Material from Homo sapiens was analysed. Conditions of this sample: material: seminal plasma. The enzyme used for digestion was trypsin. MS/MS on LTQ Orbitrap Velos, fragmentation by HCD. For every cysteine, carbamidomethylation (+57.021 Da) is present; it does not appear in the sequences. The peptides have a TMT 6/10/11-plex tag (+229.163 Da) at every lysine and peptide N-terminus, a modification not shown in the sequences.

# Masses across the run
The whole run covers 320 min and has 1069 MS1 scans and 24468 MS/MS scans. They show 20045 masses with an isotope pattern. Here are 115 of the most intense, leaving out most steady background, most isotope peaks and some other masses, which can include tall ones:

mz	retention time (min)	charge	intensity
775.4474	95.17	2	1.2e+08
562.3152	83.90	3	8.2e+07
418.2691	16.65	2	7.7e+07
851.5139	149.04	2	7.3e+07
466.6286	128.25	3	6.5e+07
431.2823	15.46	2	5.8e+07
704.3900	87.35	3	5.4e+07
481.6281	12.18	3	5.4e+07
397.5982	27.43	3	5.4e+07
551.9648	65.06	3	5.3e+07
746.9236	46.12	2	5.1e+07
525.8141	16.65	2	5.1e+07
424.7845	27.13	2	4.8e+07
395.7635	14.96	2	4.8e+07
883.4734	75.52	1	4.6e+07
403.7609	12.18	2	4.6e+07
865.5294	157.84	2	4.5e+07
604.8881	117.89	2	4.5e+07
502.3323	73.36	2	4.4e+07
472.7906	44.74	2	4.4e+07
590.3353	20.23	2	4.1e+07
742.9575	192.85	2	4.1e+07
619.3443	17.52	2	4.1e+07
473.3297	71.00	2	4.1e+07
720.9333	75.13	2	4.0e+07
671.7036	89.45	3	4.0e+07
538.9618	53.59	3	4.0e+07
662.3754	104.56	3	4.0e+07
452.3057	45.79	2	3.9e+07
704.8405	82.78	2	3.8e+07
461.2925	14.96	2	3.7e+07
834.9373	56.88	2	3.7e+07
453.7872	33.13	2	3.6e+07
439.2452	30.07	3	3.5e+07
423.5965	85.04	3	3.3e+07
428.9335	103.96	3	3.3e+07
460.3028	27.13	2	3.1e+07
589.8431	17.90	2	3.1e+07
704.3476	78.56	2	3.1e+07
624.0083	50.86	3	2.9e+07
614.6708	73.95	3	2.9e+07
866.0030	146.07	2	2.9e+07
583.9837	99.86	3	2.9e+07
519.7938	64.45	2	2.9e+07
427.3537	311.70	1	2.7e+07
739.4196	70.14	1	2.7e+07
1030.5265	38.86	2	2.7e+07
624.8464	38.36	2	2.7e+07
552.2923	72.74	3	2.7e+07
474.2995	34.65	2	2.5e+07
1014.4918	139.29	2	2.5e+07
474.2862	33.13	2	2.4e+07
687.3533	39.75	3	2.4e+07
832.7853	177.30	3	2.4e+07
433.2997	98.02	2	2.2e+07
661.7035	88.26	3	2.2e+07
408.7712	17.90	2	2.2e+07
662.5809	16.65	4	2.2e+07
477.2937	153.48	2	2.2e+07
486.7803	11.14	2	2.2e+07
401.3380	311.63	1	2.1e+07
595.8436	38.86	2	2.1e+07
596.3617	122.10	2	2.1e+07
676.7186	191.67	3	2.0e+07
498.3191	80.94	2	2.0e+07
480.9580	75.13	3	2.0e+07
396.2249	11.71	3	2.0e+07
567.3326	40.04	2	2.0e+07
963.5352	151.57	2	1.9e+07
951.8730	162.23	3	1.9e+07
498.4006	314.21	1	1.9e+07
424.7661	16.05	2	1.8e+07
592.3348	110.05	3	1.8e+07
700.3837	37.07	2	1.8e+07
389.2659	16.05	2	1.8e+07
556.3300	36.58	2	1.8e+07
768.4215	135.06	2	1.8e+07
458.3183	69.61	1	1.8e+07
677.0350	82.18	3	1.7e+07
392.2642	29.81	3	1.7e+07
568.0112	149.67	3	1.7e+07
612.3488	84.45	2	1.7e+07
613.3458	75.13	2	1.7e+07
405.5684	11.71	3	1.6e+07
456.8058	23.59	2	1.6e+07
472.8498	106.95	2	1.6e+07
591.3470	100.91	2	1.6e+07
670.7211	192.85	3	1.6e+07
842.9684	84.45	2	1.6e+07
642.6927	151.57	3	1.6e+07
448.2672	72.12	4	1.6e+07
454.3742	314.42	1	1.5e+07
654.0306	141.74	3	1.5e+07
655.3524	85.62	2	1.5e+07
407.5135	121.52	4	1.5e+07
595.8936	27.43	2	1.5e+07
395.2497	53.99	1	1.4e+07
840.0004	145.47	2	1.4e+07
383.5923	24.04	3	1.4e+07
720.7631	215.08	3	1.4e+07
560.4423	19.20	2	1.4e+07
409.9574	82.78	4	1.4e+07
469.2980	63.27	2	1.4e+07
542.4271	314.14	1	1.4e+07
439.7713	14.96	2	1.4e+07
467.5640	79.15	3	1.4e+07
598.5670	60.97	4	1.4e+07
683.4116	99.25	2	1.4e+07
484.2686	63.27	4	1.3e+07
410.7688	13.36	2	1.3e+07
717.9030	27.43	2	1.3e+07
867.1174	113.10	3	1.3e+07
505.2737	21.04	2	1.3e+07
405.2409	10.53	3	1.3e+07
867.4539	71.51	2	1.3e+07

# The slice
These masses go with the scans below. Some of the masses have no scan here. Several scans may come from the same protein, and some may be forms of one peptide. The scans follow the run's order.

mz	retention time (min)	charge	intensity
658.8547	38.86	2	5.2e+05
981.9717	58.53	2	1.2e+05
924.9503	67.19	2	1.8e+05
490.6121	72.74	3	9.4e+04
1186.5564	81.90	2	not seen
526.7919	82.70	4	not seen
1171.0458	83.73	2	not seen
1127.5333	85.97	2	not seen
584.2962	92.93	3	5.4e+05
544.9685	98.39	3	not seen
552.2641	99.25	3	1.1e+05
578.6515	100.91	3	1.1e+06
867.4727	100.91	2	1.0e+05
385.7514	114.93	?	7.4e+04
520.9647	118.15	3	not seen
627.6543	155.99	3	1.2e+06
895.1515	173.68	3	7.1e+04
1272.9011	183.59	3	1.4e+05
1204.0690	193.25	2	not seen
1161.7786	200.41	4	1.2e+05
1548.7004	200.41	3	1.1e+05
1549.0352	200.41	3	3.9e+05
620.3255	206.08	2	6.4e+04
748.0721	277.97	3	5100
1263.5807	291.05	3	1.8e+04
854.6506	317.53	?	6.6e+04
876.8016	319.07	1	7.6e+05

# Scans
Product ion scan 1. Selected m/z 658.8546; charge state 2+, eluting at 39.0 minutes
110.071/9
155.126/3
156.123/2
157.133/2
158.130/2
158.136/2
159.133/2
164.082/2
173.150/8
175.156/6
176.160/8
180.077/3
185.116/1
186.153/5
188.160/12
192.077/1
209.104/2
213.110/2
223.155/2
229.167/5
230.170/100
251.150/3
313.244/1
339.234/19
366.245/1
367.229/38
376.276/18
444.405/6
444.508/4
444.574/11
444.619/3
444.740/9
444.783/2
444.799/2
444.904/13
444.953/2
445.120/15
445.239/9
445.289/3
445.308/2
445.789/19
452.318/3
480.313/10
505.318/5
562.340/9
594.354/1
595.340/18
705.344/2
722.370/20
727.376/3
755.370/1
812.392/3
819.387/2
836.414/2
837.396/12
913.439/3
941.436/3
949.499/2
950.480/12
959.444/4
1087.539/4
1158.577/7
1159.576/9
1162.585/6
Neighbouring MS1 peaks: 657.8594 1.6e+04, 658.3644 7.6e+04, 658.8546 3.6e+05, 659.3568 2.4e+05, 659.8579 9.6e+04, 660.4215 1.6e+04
Peaks accounted for: Imm-H = 110.071, tag ion = 230.170, a1 = 339.234, b1 = 367.229, y1 = 376.276, a2 = 452.318, b2 = 480.313, b3 = 595.340, y4-NH3 = 705.344, y4 = 722.370, y5-H2O = 819.387, y5 = 837.396, a6 = 913.439, b6 = 941.436, y6 = 950.480
Leading candidate: HLDDACK (medium)

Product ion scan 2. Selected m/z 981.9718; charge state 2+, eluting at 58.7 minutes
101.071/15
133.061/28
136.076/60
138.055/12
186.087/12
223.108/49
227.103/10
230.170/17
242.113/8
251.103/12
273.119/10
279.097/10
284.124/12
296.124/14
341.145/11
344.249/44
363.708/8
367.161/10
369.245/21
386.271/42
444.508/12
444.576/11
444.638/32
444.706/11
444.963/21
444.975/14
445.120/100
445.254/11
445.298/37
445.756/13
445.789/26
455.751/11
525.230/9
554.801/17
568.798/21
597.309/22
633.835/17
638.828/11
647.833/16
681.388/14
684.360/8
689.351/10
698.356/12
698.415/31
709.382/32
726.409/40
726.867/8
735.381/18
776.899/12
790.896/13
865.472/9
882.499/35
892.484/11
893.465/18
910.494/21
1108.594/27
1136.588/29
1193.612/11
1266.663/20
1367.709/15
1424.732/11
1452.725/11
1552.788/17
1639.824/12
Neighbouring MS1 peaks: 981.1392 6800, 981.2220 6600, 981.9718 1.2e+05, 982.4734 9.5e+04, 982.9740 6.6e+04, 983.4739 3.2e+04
Peaks accounted for: Imm-Q = 101.071, y1 = 133.061, Imm-Y = 136.076, tag ion = 230.170, int(GQS) = 273.119, y2-NH3 = 279.097, int(GEP) = 284.124, y2 = 296.124, int(PGGE) = 341.145, b1 = 386.271, int(PGGEPS) = 525.230, b9^2 = 568.798, b10^2 = 597.309, b11-H2O^2 = 638.828, b11^2 = 647.833, b12-H2O^2 = 689.351, b12^2 = 698.356, a5 = 698.415, b5-NH3 = 709.382, b5 = 726.409, b13^2 = 726.867, b14^2 = 790.896, a7 = 882.499, b7-H2O = 892.484, b7-NH3 = 893.465, b7 = 910.494, a9 = 1108.594, b9 = 1136.588, b10 = 1193.612, a13 = 1424.732, b13 = 1452.725
Leading candidate: RPGGEPSPEGTTGQSYN (high)

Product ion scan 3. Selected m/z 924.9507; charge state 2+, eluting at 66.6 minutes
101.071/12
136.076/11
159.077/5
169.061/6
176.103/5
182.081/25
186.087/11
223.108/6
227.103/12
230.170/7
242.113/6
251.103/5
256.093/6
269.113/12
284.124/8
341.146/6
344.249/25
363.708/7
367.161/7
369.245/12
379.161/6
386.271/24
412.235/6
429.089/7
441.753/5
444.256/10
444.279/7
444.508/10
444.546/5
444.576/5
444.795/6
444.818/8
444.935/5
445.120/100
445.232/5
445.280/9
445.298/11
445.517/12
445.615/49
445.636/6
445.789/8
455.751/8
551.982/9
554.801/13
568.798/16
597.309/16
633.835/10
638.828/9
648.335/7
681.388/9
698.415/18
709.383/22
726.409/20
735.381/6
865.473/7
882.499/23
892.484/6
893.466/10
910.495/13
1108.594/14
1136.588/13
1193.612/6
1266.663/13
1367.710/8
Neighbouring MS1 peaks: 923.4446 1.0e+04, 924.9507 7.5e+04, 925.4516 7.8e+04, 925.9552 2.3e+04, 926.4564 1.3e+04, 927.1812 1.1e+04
Compared with scan 2, this peptide measures about 114.04 Da lighter. Recurring here: scan 2's b1, b5, b7, b9, b9^2, b10 and b10^2. Moved by the same mass: that scan's y2 to 182.081 (y1 here).
Peaks accounted for: Imm-Q = 101.071, Imm-Y = 136.076, y1 = 182.081, tag ion = 230.170, y2-H2O = 251.103, y2 = 269.113, int(GEP) = 284.124, int(PGGE) = 341.146, y3-H2O = 379.161, b1 = 386.271, b9^2 = 568.798, b10^2 = 597.309, b11-H2O^2 = 638.828, a5 = 698.415, b5-NH3 = 709.383, b5 = 726.409, a7 = 882.499, b7-H2O = 892.484, b7-NH3 = 893.466, b7 = 910.495, a9 = 1108.594, b9 = 1136.588, b10 = 1193.612
Leading candidate: RPGGEPSPEGTTGQSY (fairly high)

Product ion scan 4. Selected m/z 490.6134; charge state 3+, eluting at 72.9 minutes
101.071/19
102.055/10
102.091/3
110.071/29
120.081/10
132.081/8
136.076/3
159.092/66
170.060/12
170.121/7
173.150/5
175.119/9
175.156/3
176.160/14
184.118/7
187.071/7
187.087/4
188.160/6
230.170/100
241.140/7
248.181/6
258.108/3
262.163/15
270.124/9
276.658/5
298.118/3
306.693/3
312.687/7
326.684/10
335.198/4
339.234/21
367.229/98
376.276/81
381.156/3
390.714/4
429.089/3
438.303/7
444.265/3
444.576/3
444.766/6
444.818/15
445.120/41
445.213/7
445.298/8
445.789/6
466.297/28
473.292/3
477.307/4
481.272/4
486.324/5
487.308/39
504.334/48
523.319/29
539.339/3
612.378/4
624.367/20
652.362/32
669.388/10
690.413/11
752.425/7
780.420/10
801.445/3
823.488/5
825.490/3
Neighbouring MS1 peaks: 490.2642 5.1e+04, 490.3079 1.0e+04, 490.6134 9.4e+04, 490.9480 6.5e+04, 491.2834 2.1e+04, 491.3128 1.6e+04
Peaks accounted for: Imm-Q = 101.071, Imm-E = 102.055, Imm-H = 110.071, Imm-W = 159.092, b1^2 = 184.118, int(GE) = 187.071, tag ion = 230.170, int(EQ) = 258.108, b3^2 = 262.163, b4^2 = 326.684, a1 = 339.234, b1 = 367.229, y1 = 376.276, b5^2 = 390.714, a2 = 438.303, b2 = 466.297, y2-H2O = 486.324, y2-NH3 = 487.308, y2 = 504.334, b3 = 523.319, a4 = 624.367, b4 = 652.362, y3 = 690.413, a5 = 752.425, b5 = 780.420, y4-NH3 = 801.445
Leading candidate: HVGEQWQK (high)

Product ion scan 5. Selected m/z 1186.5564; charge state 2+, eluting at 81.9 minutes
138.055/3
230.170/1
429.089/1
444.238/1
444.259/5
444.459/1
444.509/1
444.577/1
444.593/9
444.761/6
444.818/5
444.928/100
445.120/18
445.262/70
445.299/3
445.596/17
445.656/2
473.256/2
Peaks accounted for: tag ion = 230.170, a3 = 445.262, b3 = 473.256
Leading candidate: GGEPSPEGTTGQSYNQYSQR (low)

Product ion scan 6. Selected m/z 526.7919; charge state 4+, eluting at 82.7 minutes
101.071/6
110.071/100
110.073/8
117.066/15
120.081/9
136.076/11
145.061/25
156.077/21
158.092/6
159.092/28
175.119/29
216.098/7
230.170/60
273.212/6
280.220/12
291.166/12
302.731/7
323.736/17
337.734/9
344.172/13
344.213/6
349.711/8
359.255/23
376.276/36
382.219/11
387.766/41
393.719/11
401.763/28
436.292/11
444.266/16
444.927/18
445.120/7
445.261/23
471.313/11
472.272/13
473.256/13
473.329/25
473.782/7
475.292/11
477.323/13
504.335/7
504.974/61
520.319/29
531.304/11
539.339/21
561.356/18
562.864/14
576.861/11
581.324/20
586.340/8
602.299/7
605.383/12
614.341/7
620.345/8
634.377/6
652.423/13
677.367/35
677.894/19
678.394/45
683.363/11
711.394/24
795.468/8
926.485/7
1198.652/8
Peaks accounted for: none made
Leading candidate: unassigned

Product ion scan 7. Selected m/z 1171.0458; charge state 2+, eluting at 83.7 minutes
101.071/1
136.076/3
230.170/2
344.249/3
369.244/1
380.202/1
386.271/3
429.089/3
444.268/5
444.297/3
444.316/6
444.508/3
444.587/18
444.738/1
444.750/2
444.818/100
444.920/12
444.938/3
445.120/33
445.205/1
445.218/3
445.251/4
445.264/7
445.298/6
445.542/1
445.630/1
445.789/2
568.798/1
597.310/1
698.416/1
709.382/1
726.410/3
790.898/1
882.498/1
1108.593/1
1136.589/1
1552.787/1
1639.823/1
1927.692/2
Relative to scan 2, the neutral mass is about 378.15 Da heavier. Shared peaks include that scan's b1, b5, b9, b10^2 and b14^2.
Peaks accounted for: Imm-Q = 101.071, Imm-Y = 136.076, tag ion = 230.170, b1 = 386.271, b10^2 = 597.310, a5 = 698.416, b5-NH3 = 709.382, b5 = 726.410, b14^2 = 790.898, a9 = 1108.593, b9 = 1136.589
Leading candidate: RPGGEPSPEGTTGQSYNQYS (fairly high)

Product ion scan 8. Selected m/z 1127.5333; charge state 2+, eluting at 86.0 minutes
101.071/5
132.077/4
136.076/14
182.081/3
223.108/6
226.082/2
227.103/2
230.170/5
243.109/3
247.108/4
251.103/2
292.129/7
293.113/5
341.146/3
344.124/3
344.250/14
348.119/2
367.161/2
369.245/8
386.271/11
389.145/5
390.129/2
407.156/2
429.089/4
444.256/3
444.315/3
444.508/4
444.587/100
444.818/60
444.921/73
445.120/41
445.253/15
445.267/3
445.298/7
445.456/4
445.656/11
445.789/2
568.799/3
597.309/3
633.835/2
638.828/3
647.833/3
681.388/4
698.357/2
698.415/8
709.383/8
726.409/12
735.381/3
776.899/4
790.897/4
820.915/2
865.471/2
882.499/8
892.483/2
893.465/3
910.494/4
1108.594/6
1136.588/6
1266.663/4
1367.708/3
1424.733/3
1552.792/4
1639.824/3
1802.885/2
Relative to scan 7, the neutral mass is about 87.03 Da lighter. The peaks in common include that scan's b1, b5, b9, b10^2 and b14^2.
Peaks accounted for: Imm-Q = 101.071, Imm-Y = 136.076, y1 = 182.081, tag ion = 230.170, y2-H2O = 292.129, y2-NH3 = 293.113, b1 = 386.271, y3-NH3 = 407.156, b9^2 = 568.799, b10^2 = 597.309, b11-H2O^2 = 638.828, b11^2 = 647.833, b12^2 = 698.357, a5 = 698.415, b5-NH3 = 709.383, b5 = 726.409, b14^2 = 790.897, a7 = 882.499, b7-H2O = 892.483, b7-NH3 = 893.465, b7 = 910.494, a9 = 1108.594, b9 = 1136.588
Leading candidate: RPGGEPSPEGTTGQSYNQY (high)

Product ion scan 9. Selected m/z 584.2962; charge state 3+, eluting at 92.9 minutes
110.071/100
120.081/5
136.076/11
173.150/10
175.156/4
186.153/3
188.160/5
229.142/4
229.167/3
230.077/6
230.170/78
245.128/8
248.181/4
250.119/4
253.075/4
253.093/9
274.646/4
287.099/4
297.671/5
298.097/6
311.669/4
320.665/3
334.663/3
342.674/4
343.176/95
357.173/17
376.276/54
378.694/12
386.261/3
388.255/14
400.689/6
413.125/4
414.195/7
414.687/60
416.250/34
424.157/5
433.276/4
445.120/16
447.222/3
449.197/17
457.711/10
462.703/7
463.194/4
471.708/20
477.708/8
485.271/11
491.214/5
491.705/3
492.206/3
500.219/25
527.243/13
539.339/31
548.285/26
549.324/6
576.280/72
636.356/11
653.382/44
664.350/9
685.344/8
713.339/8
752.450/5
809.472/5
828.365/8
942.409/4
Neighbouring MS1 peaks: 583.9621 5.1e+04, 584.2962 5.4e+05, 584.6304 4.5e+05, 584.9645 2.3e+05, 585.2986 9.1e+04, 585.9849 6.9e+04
Peaks accounted for: Imm-H = 110.071, Imm-Y = 136.076, int(DN) = 230.077, tag ion = 230.170, int(HD) = 253.093, int(DNG) = 287.099, int(CH) = 298.097, b3^2 = 357.173, y1 = 376.276, a1 = 388.255, int(CHD) = 413.125, b4^2 = 414.687, b1 = 416.250, int(HDNG) = 424.157, b5-H2O^2 = 462.703, b5-NH3^2 = 463.194, b5^2 = 471.708, b6-H2O^2 = 491.214, b6-NH3^2 = 491.705, b6-NH3^2 13C = 492.206, b6^2 = 500.219, y2 = 539.339, a2 = 548.285, b2 = 576.280, y3-NH3 = 636.356, y3 = 653.382, a3 = 685.344, b3 = 713.339, y4 = 752.450, y5 = 809.472, b4 = 828.365, b5 = 942.409
Leading candidate: WCHDNGVNYK (high)

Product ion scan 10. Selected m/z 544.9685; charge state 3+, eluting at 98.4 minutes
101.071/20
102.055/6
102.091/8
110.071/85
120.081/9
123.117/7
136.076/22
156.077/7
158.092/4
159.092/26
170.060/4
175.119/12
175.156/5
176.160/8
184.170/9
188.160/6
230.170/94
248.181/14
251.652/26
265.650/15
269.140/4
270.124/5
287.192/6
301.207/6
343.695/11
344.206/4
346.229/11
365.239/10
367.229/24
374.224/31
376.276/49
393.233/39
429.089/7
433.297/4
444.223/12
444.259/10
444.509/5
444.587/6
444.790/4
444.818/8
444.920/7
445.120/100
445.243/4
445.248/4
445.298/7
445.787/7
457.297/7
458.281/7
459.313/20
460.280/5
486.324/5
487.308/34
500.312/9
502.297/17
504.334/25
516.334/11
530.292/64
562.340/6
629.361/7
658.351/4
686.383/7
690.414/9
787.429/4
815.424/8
Compared with scan 4, this peptide measures about 163.07 Da heavier. Recurring here: scan 4's y1, y2 and y3. Shifted by that mass, divided by the ion's charge: scan 4's b1 to 530.292 (b2 here), b1^2 to 265.650 (b2^2 here), b2 to 629.361 (b3 here), b3 to 686.383 (b4 here), b3^2 to 343.695 (b4^2 here).
Peaks accounted for: Imm-Q = 101.071, Imm-E = 102.055, Imm-H = 110.071, Imm-Y = 136.076, Imm-W = 159.092, tag ion = 230.170, b2^2 = 265.650, b4^2 = 343.695, a1 = 365.239, y1 = 376.276, b1 = 393.233, y2-H2O = 486.324, y2-NH3 = 487.308, a2 = 502.297, y2 = 504.334, b2 = 530.292, b3 = 629.361, b4 = 686.383, y3 = 690.414, a5 = 787.429, b5 = 815.424
Leading candidate: YHVGEQWQK (high)

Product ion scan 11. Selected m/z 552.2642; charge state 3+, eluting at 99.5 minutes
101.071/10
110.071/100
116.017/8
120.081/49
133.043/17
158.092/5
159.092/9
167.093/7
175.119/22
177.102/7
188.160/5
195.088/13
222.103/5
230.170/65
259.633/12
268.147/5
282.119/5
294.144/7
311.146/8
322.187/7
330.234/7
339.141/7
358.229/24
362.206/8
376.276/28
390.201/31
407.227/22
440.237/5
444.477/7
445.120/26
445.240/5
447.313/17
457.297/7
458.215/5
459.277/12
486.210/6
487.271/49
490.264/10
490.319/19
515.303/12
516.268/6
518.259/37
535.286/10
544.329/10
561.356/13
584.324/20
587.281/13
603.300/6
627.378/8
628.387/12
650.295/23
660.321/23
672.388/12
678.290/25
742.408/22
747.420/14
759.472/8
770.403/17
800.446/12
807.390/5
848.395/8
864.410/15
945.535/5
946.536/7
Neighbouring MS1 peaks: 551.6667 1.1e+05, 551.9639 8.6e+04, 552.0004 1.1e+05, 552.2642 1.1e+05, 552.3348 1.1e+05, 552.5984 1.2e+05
Peaks accounted for: Imm-Q = 101.071, Imm-H = 110.071, Imm-F = 120.081, Imm-C(cam) = 133.043, y1-NH3 = 158.092, y1 = 175.119, tag ion = 230.170, int(SGH) = 282.119, y2 = 322.187, int(GSGH) = 339.141, a1 = 362.206, b1 = 390.201, a2 = 490.264, y4 = 516.268, b2 = 518.259, y5 = 603.300, a3 = 650.295, y6 = 660.321, b3 = 678.290, y7 = 807.390, b5 = 848.395, y8 = 864.410
Leading candidate: CQCLGFGSGHFR (high)

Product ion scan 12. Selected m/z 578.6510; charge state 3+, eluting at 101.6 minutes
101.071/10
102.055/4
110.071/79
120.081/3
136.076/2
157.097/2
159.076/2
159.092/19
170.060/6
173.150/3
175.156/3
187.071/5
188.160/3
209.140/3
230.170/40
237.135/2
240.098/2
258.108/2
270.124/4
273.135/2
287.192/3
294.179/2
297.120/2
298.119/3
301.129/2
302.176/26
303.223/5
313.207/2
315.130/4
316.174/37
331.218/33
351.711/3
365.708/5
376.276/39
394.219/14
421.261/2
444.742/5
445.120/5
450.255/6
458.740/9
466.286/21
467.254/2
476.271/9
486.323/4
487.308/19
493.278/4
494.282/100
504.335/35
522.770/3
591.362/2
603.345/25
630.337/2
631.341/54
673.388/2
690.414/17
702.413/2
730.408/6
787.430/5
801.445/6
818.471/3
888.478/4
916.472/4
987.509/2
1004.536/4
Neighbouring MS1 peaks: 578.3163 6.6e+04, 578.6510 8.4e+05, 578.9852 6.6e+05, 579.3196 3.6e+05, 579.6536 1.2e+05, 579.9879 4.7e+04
Compared with scan 10, this peptide measures about 101.05 Da heavier. Shared peaks include that scan's y1, y2 and y3. Moved by the same mass, divided by the ion's charge: scan 10's b1 to 494.282 (b2 here), b2 to 631.341 (b3 here), b2^2 to 316.174 (b3^2 here), b3 to 730.408 (b4 here), b4 to 787.430 (b5 here).
Peaks accounted for: Imm-Q = 101.071, Imm-E = 102.055, Imm-H = 110.071, Imm-Y = 136.076, int(VG) = 157.097, int(GE-CO) = 159.076, Imm-W = 159.092, int(GE) = 187.071, int(HV-CO) = 209.140, tag ion = 230.170, int(HV) = 237.135, int(EQ-H2O) = 240.098, int(EQ) = 258.108, int(YH-CO) = 273.135, int(GEQ-H2O) = 297.120, int(YH) = 301.129, a1 = 303.223, int(GEQ) = 315.130, b3^2 = 316.174, b1 = 331.218, b4^2 = 365.708, y1 = 376.276, b5^2 = 394.219, b6^2 = 458.740, a2 = 466.286, b2-H2O = 476.271, y2-H2O = 486.323, y2-NH3 = 487.308, b2 = 494.282, y2 = 504.335, b7^2 = 522.770, a3 = 603.345, b3 = 631.341, y3-NH3 = 673.388, y3 = 690.414, a4 = 702.413, b4 = 730.408, b5 = 787.430, y4-NH3 = 801.445, y4 = 818.471, a6 = 888.478, b6 = 916.472, y6-NH3 = 987.509, y6 = 1004.536
Leading candidate: TYHVGEQWQK (high)

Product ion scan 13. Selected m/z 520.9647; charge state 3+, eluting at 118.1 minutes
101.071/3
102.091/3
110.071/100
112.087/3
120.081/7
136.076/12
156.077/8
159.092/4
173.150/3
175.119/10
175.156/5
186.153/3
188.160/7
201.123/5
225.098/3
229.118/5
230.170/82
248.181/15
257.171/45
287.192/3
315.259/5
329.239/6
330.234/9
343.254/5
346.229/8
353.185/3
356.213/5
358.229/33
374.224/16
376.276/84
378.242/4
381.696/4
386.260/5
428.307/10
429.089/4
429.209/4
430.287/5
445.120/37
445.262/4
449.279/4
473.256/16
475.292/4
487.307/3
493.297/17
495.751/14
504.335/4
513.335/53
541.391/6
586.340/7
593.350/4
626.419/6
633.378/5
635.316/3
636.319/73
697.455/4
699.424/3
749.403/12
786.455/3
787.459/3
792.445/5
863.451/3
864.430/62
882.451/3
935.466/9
Peaks accounted for: none made
Leading candidate: unidentified

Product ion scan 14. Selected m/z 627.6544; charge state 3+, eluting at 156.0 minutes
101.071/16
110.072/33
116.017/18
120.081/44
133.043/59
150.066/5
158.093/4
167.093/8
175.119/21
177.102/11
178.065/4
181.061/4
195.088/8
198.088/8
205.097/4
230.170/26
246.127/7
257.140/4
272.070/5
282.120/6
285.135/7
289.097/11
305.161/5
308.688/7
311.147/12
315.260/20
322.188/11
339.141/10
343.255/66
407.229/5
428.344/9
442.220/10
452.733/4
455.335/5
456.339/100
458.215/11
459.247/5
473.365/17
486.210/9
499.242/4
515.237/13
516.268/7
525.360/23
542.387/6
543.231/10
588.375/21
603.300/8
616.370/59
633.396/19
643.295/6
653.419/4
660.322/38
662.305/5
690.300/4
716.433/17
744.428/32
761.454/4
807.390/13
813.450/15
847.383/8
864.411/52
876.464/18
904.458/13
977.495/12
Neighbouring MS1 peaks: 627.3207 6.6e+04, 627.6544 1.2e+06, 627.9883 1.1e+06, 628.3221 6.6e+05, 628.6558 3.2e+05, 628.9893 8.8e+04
Relative to scan 11, this peptide measures about 226.17 Da heavier. Recurring here: scan 11's y1, y2, y4, y5, y6, y7 and y8. Moved by the same mass: scan 11's b1 to 616.370 (b3 here), b2 to 744.428 (b4 here), b3 to 904.458 (b5 here).
Peaks accounted for: Imm-Q = 101.071, Imm-H = 110.072, Imm-F = 120.081, Imm-C(cam) = 133.043, y1-NH3 = 158.093, int(GH-CO) = 167.093, y1 = 175.119, int(GF-CO) = 177.102, int(GH) = 195.088, int(GF) = 205.097, tag ion = 230.170, int(HF-CO) = 257.140, int(SGH) = 282.120, int(HF) = 285.135, int(CQ) = 289.097, y2-NH3 = 305.161, a1 = 315.260, y2 = 322.188, int(GSGH) = 339.141, b1 = 343.255, a2 = 428.344, y3-NH3 = 442.220, b2 = 456.339, y3 = 459.247, y4-NH3 = 499.242, y4 = 516.268, a3 = 588.375, y5 = 603.300, b3 = 616.370, y6-NH3 = 643.295, y6 = 660.322, a4 = 716.433, b4 = 744.428, y7 = 807.390, y8-NH3 = 847.383, y8 = 864.411, a5 = 876.464, b5 = 904.458, y9 = 977.495
Leading candidate: LLCQCLGFGSGHFR (high)

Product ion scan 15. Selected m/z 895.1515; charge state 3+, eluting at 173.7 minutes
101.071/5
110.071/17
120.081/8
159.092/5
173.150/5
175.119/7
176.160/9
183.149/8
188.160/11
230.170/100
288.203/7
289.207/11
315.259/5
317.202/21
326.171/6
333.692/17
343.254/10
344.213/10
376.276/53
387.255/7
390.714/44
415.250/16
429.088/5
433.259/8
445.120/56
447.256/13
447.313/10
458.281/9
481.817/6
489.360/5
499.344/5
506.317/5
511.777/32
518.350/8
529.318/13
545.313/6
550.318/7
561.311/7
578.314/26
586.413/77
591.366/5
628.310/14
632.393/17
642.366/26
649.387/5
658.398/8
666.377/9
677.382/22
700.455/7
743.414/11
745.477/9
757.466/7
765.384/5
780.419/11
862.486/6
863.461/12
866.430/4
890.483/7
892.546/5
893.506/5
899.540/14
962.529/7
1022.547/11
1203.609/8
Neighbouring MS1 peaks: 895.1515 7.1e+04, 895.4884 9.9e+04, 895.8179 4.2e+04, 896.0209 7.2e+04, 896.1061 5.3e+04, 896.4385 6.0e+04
Peaks accounted for: Imm-Q = 101.071, Imm-H = 110.071, Imm-F = 120.081, tag ion = 230.170, a1 = 315.259, b4^2 = 333.692, b1 = 343.254, y1 = 376.276, b5^2 = 390.714, b6^2 = 447.256, y2 = 447.313, b7^2 = 511.777, y3 = 518.350, b3 = 529.318, b8^2 = 561.311, y4 = 632.393, b4 = 666.377, y5 = 745.477, b5 = 780.419, y6 = 892.546, b6 = 893.506, b7 = 1022.547
Leading candidate: LGEHNIEVLEGNEQFINAAK (high)

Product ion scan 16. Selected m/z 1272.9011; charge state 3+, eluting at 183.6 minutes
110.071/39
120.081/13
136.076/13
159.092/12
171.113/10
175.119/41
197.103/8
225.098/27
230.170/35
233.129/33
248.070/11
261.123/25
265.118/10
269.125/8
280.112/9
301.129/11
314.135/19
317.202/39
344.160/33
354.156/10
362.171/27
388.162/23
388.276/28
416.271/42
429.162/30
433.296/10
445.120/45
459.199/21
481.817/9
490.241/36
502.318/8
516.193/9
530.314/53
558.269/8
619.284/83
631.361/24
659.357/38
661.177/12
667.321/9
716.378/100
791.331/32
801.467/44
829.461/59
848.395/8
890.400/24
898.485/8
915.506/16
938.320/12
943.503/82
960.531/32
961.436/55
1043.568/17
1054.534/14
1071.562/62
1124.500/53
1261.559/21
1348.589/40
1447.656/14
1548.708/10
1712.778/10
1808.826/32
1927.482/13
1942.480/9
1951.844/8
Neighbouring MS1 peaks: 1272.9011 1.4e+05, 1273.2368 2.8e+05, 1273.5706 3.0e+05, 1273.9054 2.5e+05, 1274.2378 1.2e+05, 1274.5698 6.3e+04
Peaks accounted for: Imm-H = 110.071, Imm-F = 120.081, Imm-Y = 136.076, Imm-W = 159.092, int(GL) = 171.113, y1 = 175.119, int(SH-CO) = 197.103, int(SH) = 225.098, tag ion = 230.170, int(PY-CO) = 233.129, int(SC) = 248.070, int(PY) = 261.123, int(YT) = 265.118, int(HY) = 301.129, int(PTD) = 314.135, b1 = 317.202, int(PYT-H2O) = 344.160, int(PYT) = 362.171, int(SHY) = 388.162, a2 = 388.276, b2 = 416.271, int(PTDD) = 429.162, int(SHYA) = 459.199, y3 = 490.241, a3 = 502.318, int(PTDDS) = 516.193, b3 = 530.314, y4 = 619.284, a4 = 631.361, b4 = 659.357, b5 = 716.378, y6 = 791.331, a6 = 801.467, b6 = 829.461, y7 = 890.400, a7 = 915.506, b7 = 943.503, y8 = 961.436, a8 = 1043.568, b8-NH3 = 1054.534, b8 = 1071.562, y9 = 1124.500, y10 = 1261.559, y11 = 1348.589, y12 = 1447.656, y13 = 1548.708, y15 = 1808.826
Leading candidate: SVNEGLNQPTDDSCFDPYTVSHYAVGDEWER (high)

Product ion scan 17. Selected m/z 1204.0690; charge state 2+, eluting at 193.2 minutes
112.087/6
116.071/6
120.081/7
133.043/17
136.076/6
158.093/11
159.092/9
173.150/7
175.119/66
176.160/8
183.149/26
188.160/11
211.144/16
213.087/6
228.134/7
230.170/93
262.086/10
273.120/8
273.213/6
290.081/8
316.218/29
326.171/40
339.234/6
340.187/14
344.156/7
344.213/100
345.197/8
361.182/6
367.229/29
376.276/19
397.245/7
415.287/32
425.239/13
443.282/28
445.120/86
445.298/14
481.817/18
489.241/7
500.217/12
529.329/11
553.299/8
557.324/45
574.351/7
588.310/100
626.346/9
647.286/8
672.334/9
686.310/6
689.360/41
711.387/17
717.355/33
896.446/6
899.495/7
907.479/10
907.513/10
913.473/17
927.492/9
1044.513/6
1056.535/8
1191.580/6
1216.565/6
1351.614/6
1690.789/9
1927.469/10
Peaks accounted for: Imm-R-NH3 = 112.087, Imm-F = 120.081, Imm-C(cam) = 133.043, y1-NH3 = 158.093, y1 = 175.119, int(PI-CO) = 183.149, int(PI) = 211.144, int(VQ) = 228.134, tag ion = 230.170, int(EC-CO) = 262.086, y2-NH3 = 273.120, int(EC) = 290.081, a1 = 316.218, int(PLD) = 326.171, int(PIE) = 340.187, y3-NH3 = 344.156, b1 = 344.213, y3 = 361.182, a2 = 415.287, int(PLDV) = 425.239, b2 = 443.282, y4 = 489.241, int(CPIE) = 500.217, a3 = 529.329, int(PLDVQ) = 553.299, b3 = 557.324, y5 = 588.310, int(PIECF) = 647.286, y6-NH3 = 686.310, a4 = 689.360, b4 = 717.355, y8-NH3 = 896.446, a6 = 899.495, y8 = 913.473, b6 = 927.492, y9 = 1044.513, b7 = 1056.535, y10 = 1191.580, b8 = 1216.565, y11 = 1351.614, y14 = 1690.789
Leading candidate: NVNCPIECFMPLDVQADR (high)

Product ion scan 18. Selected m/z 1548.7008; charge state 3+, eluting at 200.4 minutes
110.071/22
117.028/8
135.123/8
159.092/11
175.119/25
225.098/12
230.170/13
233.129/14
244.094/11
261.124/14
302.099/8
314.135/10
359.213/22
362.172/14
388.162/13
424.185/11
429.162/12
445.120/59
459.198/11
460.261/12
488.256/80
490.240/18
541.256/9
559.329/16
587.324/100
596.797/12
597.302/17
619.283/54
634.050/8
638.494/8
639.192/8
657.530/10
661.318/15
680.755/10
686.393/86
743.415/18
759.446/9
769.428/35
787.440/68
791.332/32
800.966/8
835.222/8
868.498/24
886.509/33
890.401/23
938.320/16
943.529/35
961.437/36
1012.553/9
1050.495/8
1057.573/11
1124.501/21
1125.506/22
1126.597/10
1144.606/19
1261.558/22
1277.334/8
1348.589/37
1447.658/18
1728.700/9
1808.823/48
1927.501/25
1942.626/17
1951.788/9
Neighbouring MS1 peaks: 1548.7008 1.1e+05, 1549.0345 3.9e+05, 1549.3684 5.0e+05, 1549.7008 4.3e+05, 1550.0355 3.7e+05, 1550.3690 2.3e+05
Against scan 16, this peptide measures about 827.40 Da heavier. The peaks in common include scan 16's y6, y7, y8, y9, y10, y11, y12 and y15. Moved by the same mass: that scan's b1 to 1144.606 (b9 here).
Peaks accounted for: Imm-H = 110.071, Imm-W = 159.092, y1 = 175.119, int(SH) = 225.098, tag ion = 230.170, int(PY-CO) = 233.129, int(NE) = 244.094, int(PY) = 261.124, int(GDE) = 302.099, int(PTD) = 314.135, b1 = 359.213, int(PYT) = 362.172, int(SHY) = 388.162, int(PTDD) = 429.162, int(SHYA) = 459.198, a2 = 460.261, b2 = 488.256, y3 = 490.240, a3 = 559.329, b3 = 587.324, y4 = 619.283, b4 = 686.393, a5 = 759.446, b5-H2O = 769.428, b5 = 787.440, y6 = 791.332, b6-H2O = 868.498, b6 = 886.509, y7 = 890.401, b7 = 943.529, y8 = 961.437, b8 = 1057.573, y9 = 1124.501, y9 13C = 1125.506, b9-H2O = 1126.597, b9 = 1144.606, y10 = 1261.558, y11 = 1348.589, y12 = 1447.658, y15 = 1808.823
Leading candidate: EEVVTVGNSVNEGLNQPTDDSCFDPYTVSHYAVGDEWER (high)

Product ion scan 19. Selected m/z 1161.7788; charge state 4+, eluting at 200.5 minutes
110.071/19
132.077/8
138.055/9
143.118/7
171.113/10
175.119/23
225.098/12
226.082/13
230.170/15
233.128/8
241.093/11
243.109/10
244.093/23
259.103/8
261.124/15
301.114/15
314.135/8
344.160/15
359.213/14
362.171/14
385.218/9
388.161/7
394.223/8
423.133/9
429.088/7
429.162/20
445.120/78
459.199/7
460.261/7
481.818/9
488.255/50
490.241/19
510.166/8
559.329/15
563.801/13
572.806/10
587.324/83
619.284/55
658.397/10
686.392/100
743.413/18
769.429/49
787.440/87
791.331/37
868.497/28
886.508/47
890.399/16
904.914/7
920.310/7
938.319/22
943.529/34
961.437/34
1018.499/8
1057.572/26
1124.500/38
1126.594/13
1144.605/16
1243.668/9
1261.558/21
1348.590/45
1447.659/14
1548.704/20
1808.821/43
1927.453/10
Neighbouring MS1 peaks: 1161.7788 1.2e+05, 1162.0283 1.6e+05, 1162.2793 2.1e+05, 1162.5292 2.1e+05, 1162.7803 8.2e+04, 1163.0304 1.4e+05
The same neutral mass as scan 18, at another charge and at about the same time. Recurring here: scan 18's y6, y7, y8, y9, y10, y11, y12 and y15.
Peaks accounted for: Imm-H = 110.071, int(GL-CO) = 143.118, int(GL) = 171.113, y1 = 175.119, int(SH) = 225.098, int(NE-H2O) = 226.082, tag ion = 230.170, int(PY-CO) = 233.128, int(GNS-H2O) = 241.093, int(NQ) = 243.109, int(NE) = 244.093, int(GNS) = 259.103, int(PY) = 261.124, int(NEG) = 301.114, int(PTD) = 314.135, int(PYT-H2O) = 344.160, b1 = 359.213, int(PYT) = 362.171, int(SHY) = 388.161, int(CFD) = 423.133, int(PTDD) = 429.162, int(SHYA) = 459.199, a2 = 460.261, b2 = 488.255, y3 = 490.241, int(DSCF) = 510.166, a3 = 559.329, b3 = 587.324, y4 = 619.284, a4 = 658.397, b4 = 686.392, b5-H2O = 769.429, b5 = 787.440, y6 = 791.331, b6-H2O = 868.497, b6 = 886.508, y7 = 890.399, y15^2 = 904.914, b7 = 943.529, y8 = 961.437, b8 = 1057.572, y9 = 1124.500, b9-H2O = 1126.594, b9 = 1144.605, b10 = 1243.668, y10 = 1261.558, y11 = 1348.590, y12 = 1447.659, y13 = 1548.704, y15 = 1808.821
Leading candidate: EEVVTVGNSVNEGLNQPTDDSCFDPYTVSHYAVGDEWER (high)

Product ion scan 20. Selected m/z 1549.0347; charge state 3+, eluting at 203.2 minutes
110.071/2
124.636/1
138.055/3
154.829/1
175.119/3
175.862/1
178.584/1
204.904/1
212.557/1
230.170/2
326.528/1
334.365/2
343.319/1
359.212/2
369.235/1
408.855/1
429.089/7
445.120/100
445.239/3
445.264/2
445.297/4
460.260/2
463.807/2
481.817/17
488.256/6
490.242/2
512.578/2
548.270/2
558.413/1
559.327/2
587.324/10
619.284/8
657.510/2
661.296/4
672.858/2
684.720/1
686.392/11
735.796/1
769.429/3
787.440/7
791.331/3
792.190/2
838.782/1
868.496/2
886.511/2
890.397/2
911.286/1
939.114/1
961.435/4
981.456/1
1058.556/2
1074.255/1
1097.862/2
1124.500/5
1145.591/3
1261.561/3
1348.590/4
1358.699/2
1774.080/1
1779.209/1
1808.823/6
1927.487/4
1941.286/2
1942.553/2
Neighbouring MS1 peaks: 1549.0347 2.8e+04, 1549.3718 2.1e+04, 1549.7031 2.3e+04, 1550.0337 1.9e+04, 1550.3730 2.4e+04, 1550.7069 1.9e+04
Relative to scan 19, this peptide measures about 1.00 Da heavier. Shared peaks include scan 19's y4, y6, y7, y8, y9, y10, y11 and y15. Moved by the same mass: scan 19's b8 to 1058.556, b9 to 1145.591.
Peaks accounted for: Imm-H = 110.071, y1 = 175.119, tag ion = 230.170, b1 = 359.212, a2 = 460.260, b2 = 488.256, y3 = 490.242, int(PYTVS) = 548.270, a3 = 559.327, b3 = 587.324, y4 = 619.284, b4 = 686.392, b5-H2O = 769.429, b5 = 787.440, y6 = 791.331, b6-H2O = 868.496, b6 = 886.511, y7 = 890.397, y8 = 961.435, b8 = 1058.556, y9 = 1124.500, b9 = 1145.591, y10 = 1261.561, y11 = 1348.590, b11 = 1358.699, y15 = 1808.823
Leading candidate: EEVVTVGN(deam)SVNEGLNQPTDDSCFDPYTVSHYAVGDEWER (fairly high)

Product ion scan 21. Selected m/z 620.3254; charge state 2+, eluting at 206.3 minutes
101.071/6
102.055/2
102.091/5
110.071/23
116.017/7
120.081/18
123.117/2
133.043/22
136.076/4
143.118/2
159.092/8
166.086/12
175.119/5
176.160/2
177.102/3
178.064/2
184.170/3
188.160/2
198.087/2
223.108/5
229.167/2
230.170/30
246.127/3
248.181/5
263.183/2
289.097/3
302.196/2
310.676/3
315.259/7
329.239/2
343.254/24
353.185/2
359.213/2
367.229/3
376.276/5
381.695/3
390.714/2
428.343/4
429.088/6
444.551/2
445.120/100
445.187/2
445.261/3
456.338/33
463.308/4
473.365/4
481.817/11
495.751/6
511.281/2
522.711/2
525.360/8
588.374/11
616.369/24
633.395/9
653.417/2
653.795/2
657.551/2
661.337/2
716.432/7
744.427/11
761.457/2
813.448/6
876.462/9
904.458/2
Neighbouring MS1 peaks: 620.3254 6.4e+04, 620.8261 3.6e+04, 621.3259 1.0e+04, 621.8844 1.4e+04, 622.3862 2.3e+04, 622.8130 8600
Against scan 14, this peptide measures about 641.31 Da lighter. Recurring here: that scan's b1, b2, b3, b4 and b5. Moved by the same mass: that scan's y7 to 166.086 (y1 here), y8 to 223.108 (y2 here).
Peaks accounted for: Imm-Q = 101.071, Imm-F = 120.081, Imm-C(cam) = 133.043, y1 = 166.086, y2 = 223.108, tag ion = 230.170, a1 = 315.259, b1 = 343.254, a2 = 428.343, b2 = 456.338, a3 = 588.374, b3 = 616.369, a4 = 716.432, b4 = 744.427, a5 = 876.462, b5 = 904.458
Leading candidate: LLCQCLGF (high)

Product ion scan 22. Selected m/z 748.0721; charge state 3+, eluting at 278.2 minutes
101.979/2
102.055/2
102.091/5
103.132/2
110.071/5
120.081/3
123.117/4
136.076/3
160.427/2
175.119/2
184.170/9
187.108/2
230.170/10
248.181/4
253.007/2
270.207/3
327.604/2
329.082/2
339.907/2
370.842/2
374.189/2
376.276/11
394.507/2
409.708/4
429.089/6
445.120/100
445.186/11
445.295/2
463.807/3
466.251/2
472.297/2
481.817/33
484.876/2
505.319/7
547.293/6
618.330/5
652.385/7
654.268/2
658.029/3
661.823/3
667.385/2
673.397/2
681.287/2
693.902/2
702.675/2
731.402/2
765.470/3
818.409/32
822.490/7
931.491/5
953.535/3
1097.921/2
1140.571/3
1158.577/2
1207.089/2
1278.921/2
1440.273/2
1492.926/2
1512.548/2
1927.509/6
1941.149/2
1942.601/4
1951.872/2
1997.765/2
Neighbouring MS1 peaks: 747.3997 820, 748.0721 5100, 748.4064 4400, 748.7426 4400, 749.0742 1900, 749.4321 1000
Peaks accounted for: Imm-E = 102.055, Imm-F = 120.081, tag ion = 230.170, y1 = 376.276, y2 = 505.319, b3 = 547.293, b4 = 618.330, y3 = 652.385, y4 = 765.470, b6 = 818.409, y5 = 822.490, b7 = 931.491, y6 = 953.535, b10-H2O = 1158.577
Leading candidate: STEAEALASSLMGLFEK (high)

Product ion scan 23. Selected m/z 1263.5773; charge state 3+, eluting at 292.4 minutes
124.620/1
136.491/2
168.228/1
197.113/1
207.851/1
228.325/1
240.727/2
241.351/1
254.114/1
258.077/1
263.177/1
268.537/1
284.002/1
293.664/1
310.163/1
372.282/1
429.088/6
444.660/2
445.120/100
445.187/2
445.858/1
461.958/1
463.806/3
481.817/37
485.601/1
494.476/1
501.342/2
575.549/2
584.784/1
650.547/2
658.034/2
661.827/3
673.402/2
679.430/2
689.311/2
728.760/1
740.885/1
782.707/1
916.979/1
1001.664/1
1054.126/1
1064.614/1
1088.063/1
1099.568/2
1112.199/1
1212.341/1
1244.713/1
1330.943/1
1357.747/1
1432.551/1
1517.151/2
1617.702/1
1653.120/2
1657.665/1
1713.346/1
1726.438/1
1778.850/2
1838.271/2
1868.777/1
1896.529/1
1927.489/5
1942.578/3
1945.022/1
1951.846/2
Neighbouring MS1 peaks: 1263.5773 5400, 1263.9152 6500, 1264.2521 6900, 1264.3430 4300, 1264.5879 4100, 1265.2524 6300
Peaks accounted for: none made
Leading candidate: no confident match

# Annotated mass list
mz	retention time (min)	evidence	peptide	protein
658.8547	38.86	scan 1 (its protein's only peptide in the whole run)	HLDDACK (uncertain)	RALGPS1, if the peptide is right (rests on one peptide)
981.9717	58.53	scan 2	RPGGEPSPEGTTGQSYN	FN1
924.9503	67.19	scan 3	RPGGEPSPEGTTGQSY	FN1
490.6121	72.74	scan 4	HVGEQWQK	FN1
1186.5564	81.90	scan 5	GGEPSPEGTTGQSYNQYSQR (uncertain)	FN1, if the peptide is right
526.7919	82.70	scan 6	unknown	-
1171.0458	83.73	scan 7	RPGGEPSPEGTTGQSYNQYS	FN1
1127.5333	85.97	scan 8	RPGGEPSPEGTTGQSYNQY	FN1
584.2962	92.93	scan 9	WCHDNGVNYK	FN1
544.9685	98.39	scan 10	YHVGEQWQK	FN1
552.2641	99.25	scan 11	CQCLGFGSGHFR	FN1
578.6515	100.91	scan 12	TYHVGEQWQK	FN1
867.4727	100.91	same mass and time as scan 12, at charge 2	TYHVGEQWQK	FN1
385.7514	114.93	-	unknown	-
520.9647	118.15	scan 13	unknown	-
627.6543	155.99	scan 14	LLCQCLGFGSGHFR	FN1
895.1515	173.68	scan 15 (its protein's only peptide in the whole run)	LGEHNIEVLEGNEQFINAAK	PRSS1 (or a close relative) (rests on one peptide)
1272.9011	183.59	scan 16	SVNEGLNQPTDDSCFDPYTVSHYAVGDEWER	FN1
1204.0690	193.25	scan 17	NVNCPIECFMPLDVQADR	FN1
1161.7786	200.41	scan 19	EEVVTVGNSVNEGLNQPTDDSCFDPYTVSHYAVGDEWER	FN1
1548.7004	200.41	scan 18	EEVVTVGNSVNEGLNQPTDDSCFDPYTVSHYAVGDEWER	FN1
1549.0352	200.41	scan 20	EEVVTVGN(deam)SVNEGLNQPTDDSCFDPYTVSHYAVGDEWER	FN1
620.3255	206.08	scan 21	LLCQCLGF	FN1
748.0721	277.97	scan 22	STEAEALASSLMGLFEK	GDI2
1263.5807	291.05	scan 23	unknown	-
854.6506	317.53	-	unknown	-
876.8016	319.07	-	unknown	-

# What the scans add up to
- Scans 2, 3, 4, 7, 8, 9, 10, 11, 12, 14, 16, 17, 18, 19, 20 and 21: 14 peptides of Fibronectin (FN1, P02751). These scans cover residues 2276-2314, 2322-2335, 2341-2350, 2392-2401, 2426-2445 and 2455-2472 of its 2477 residues. Scan 5 may belong here too.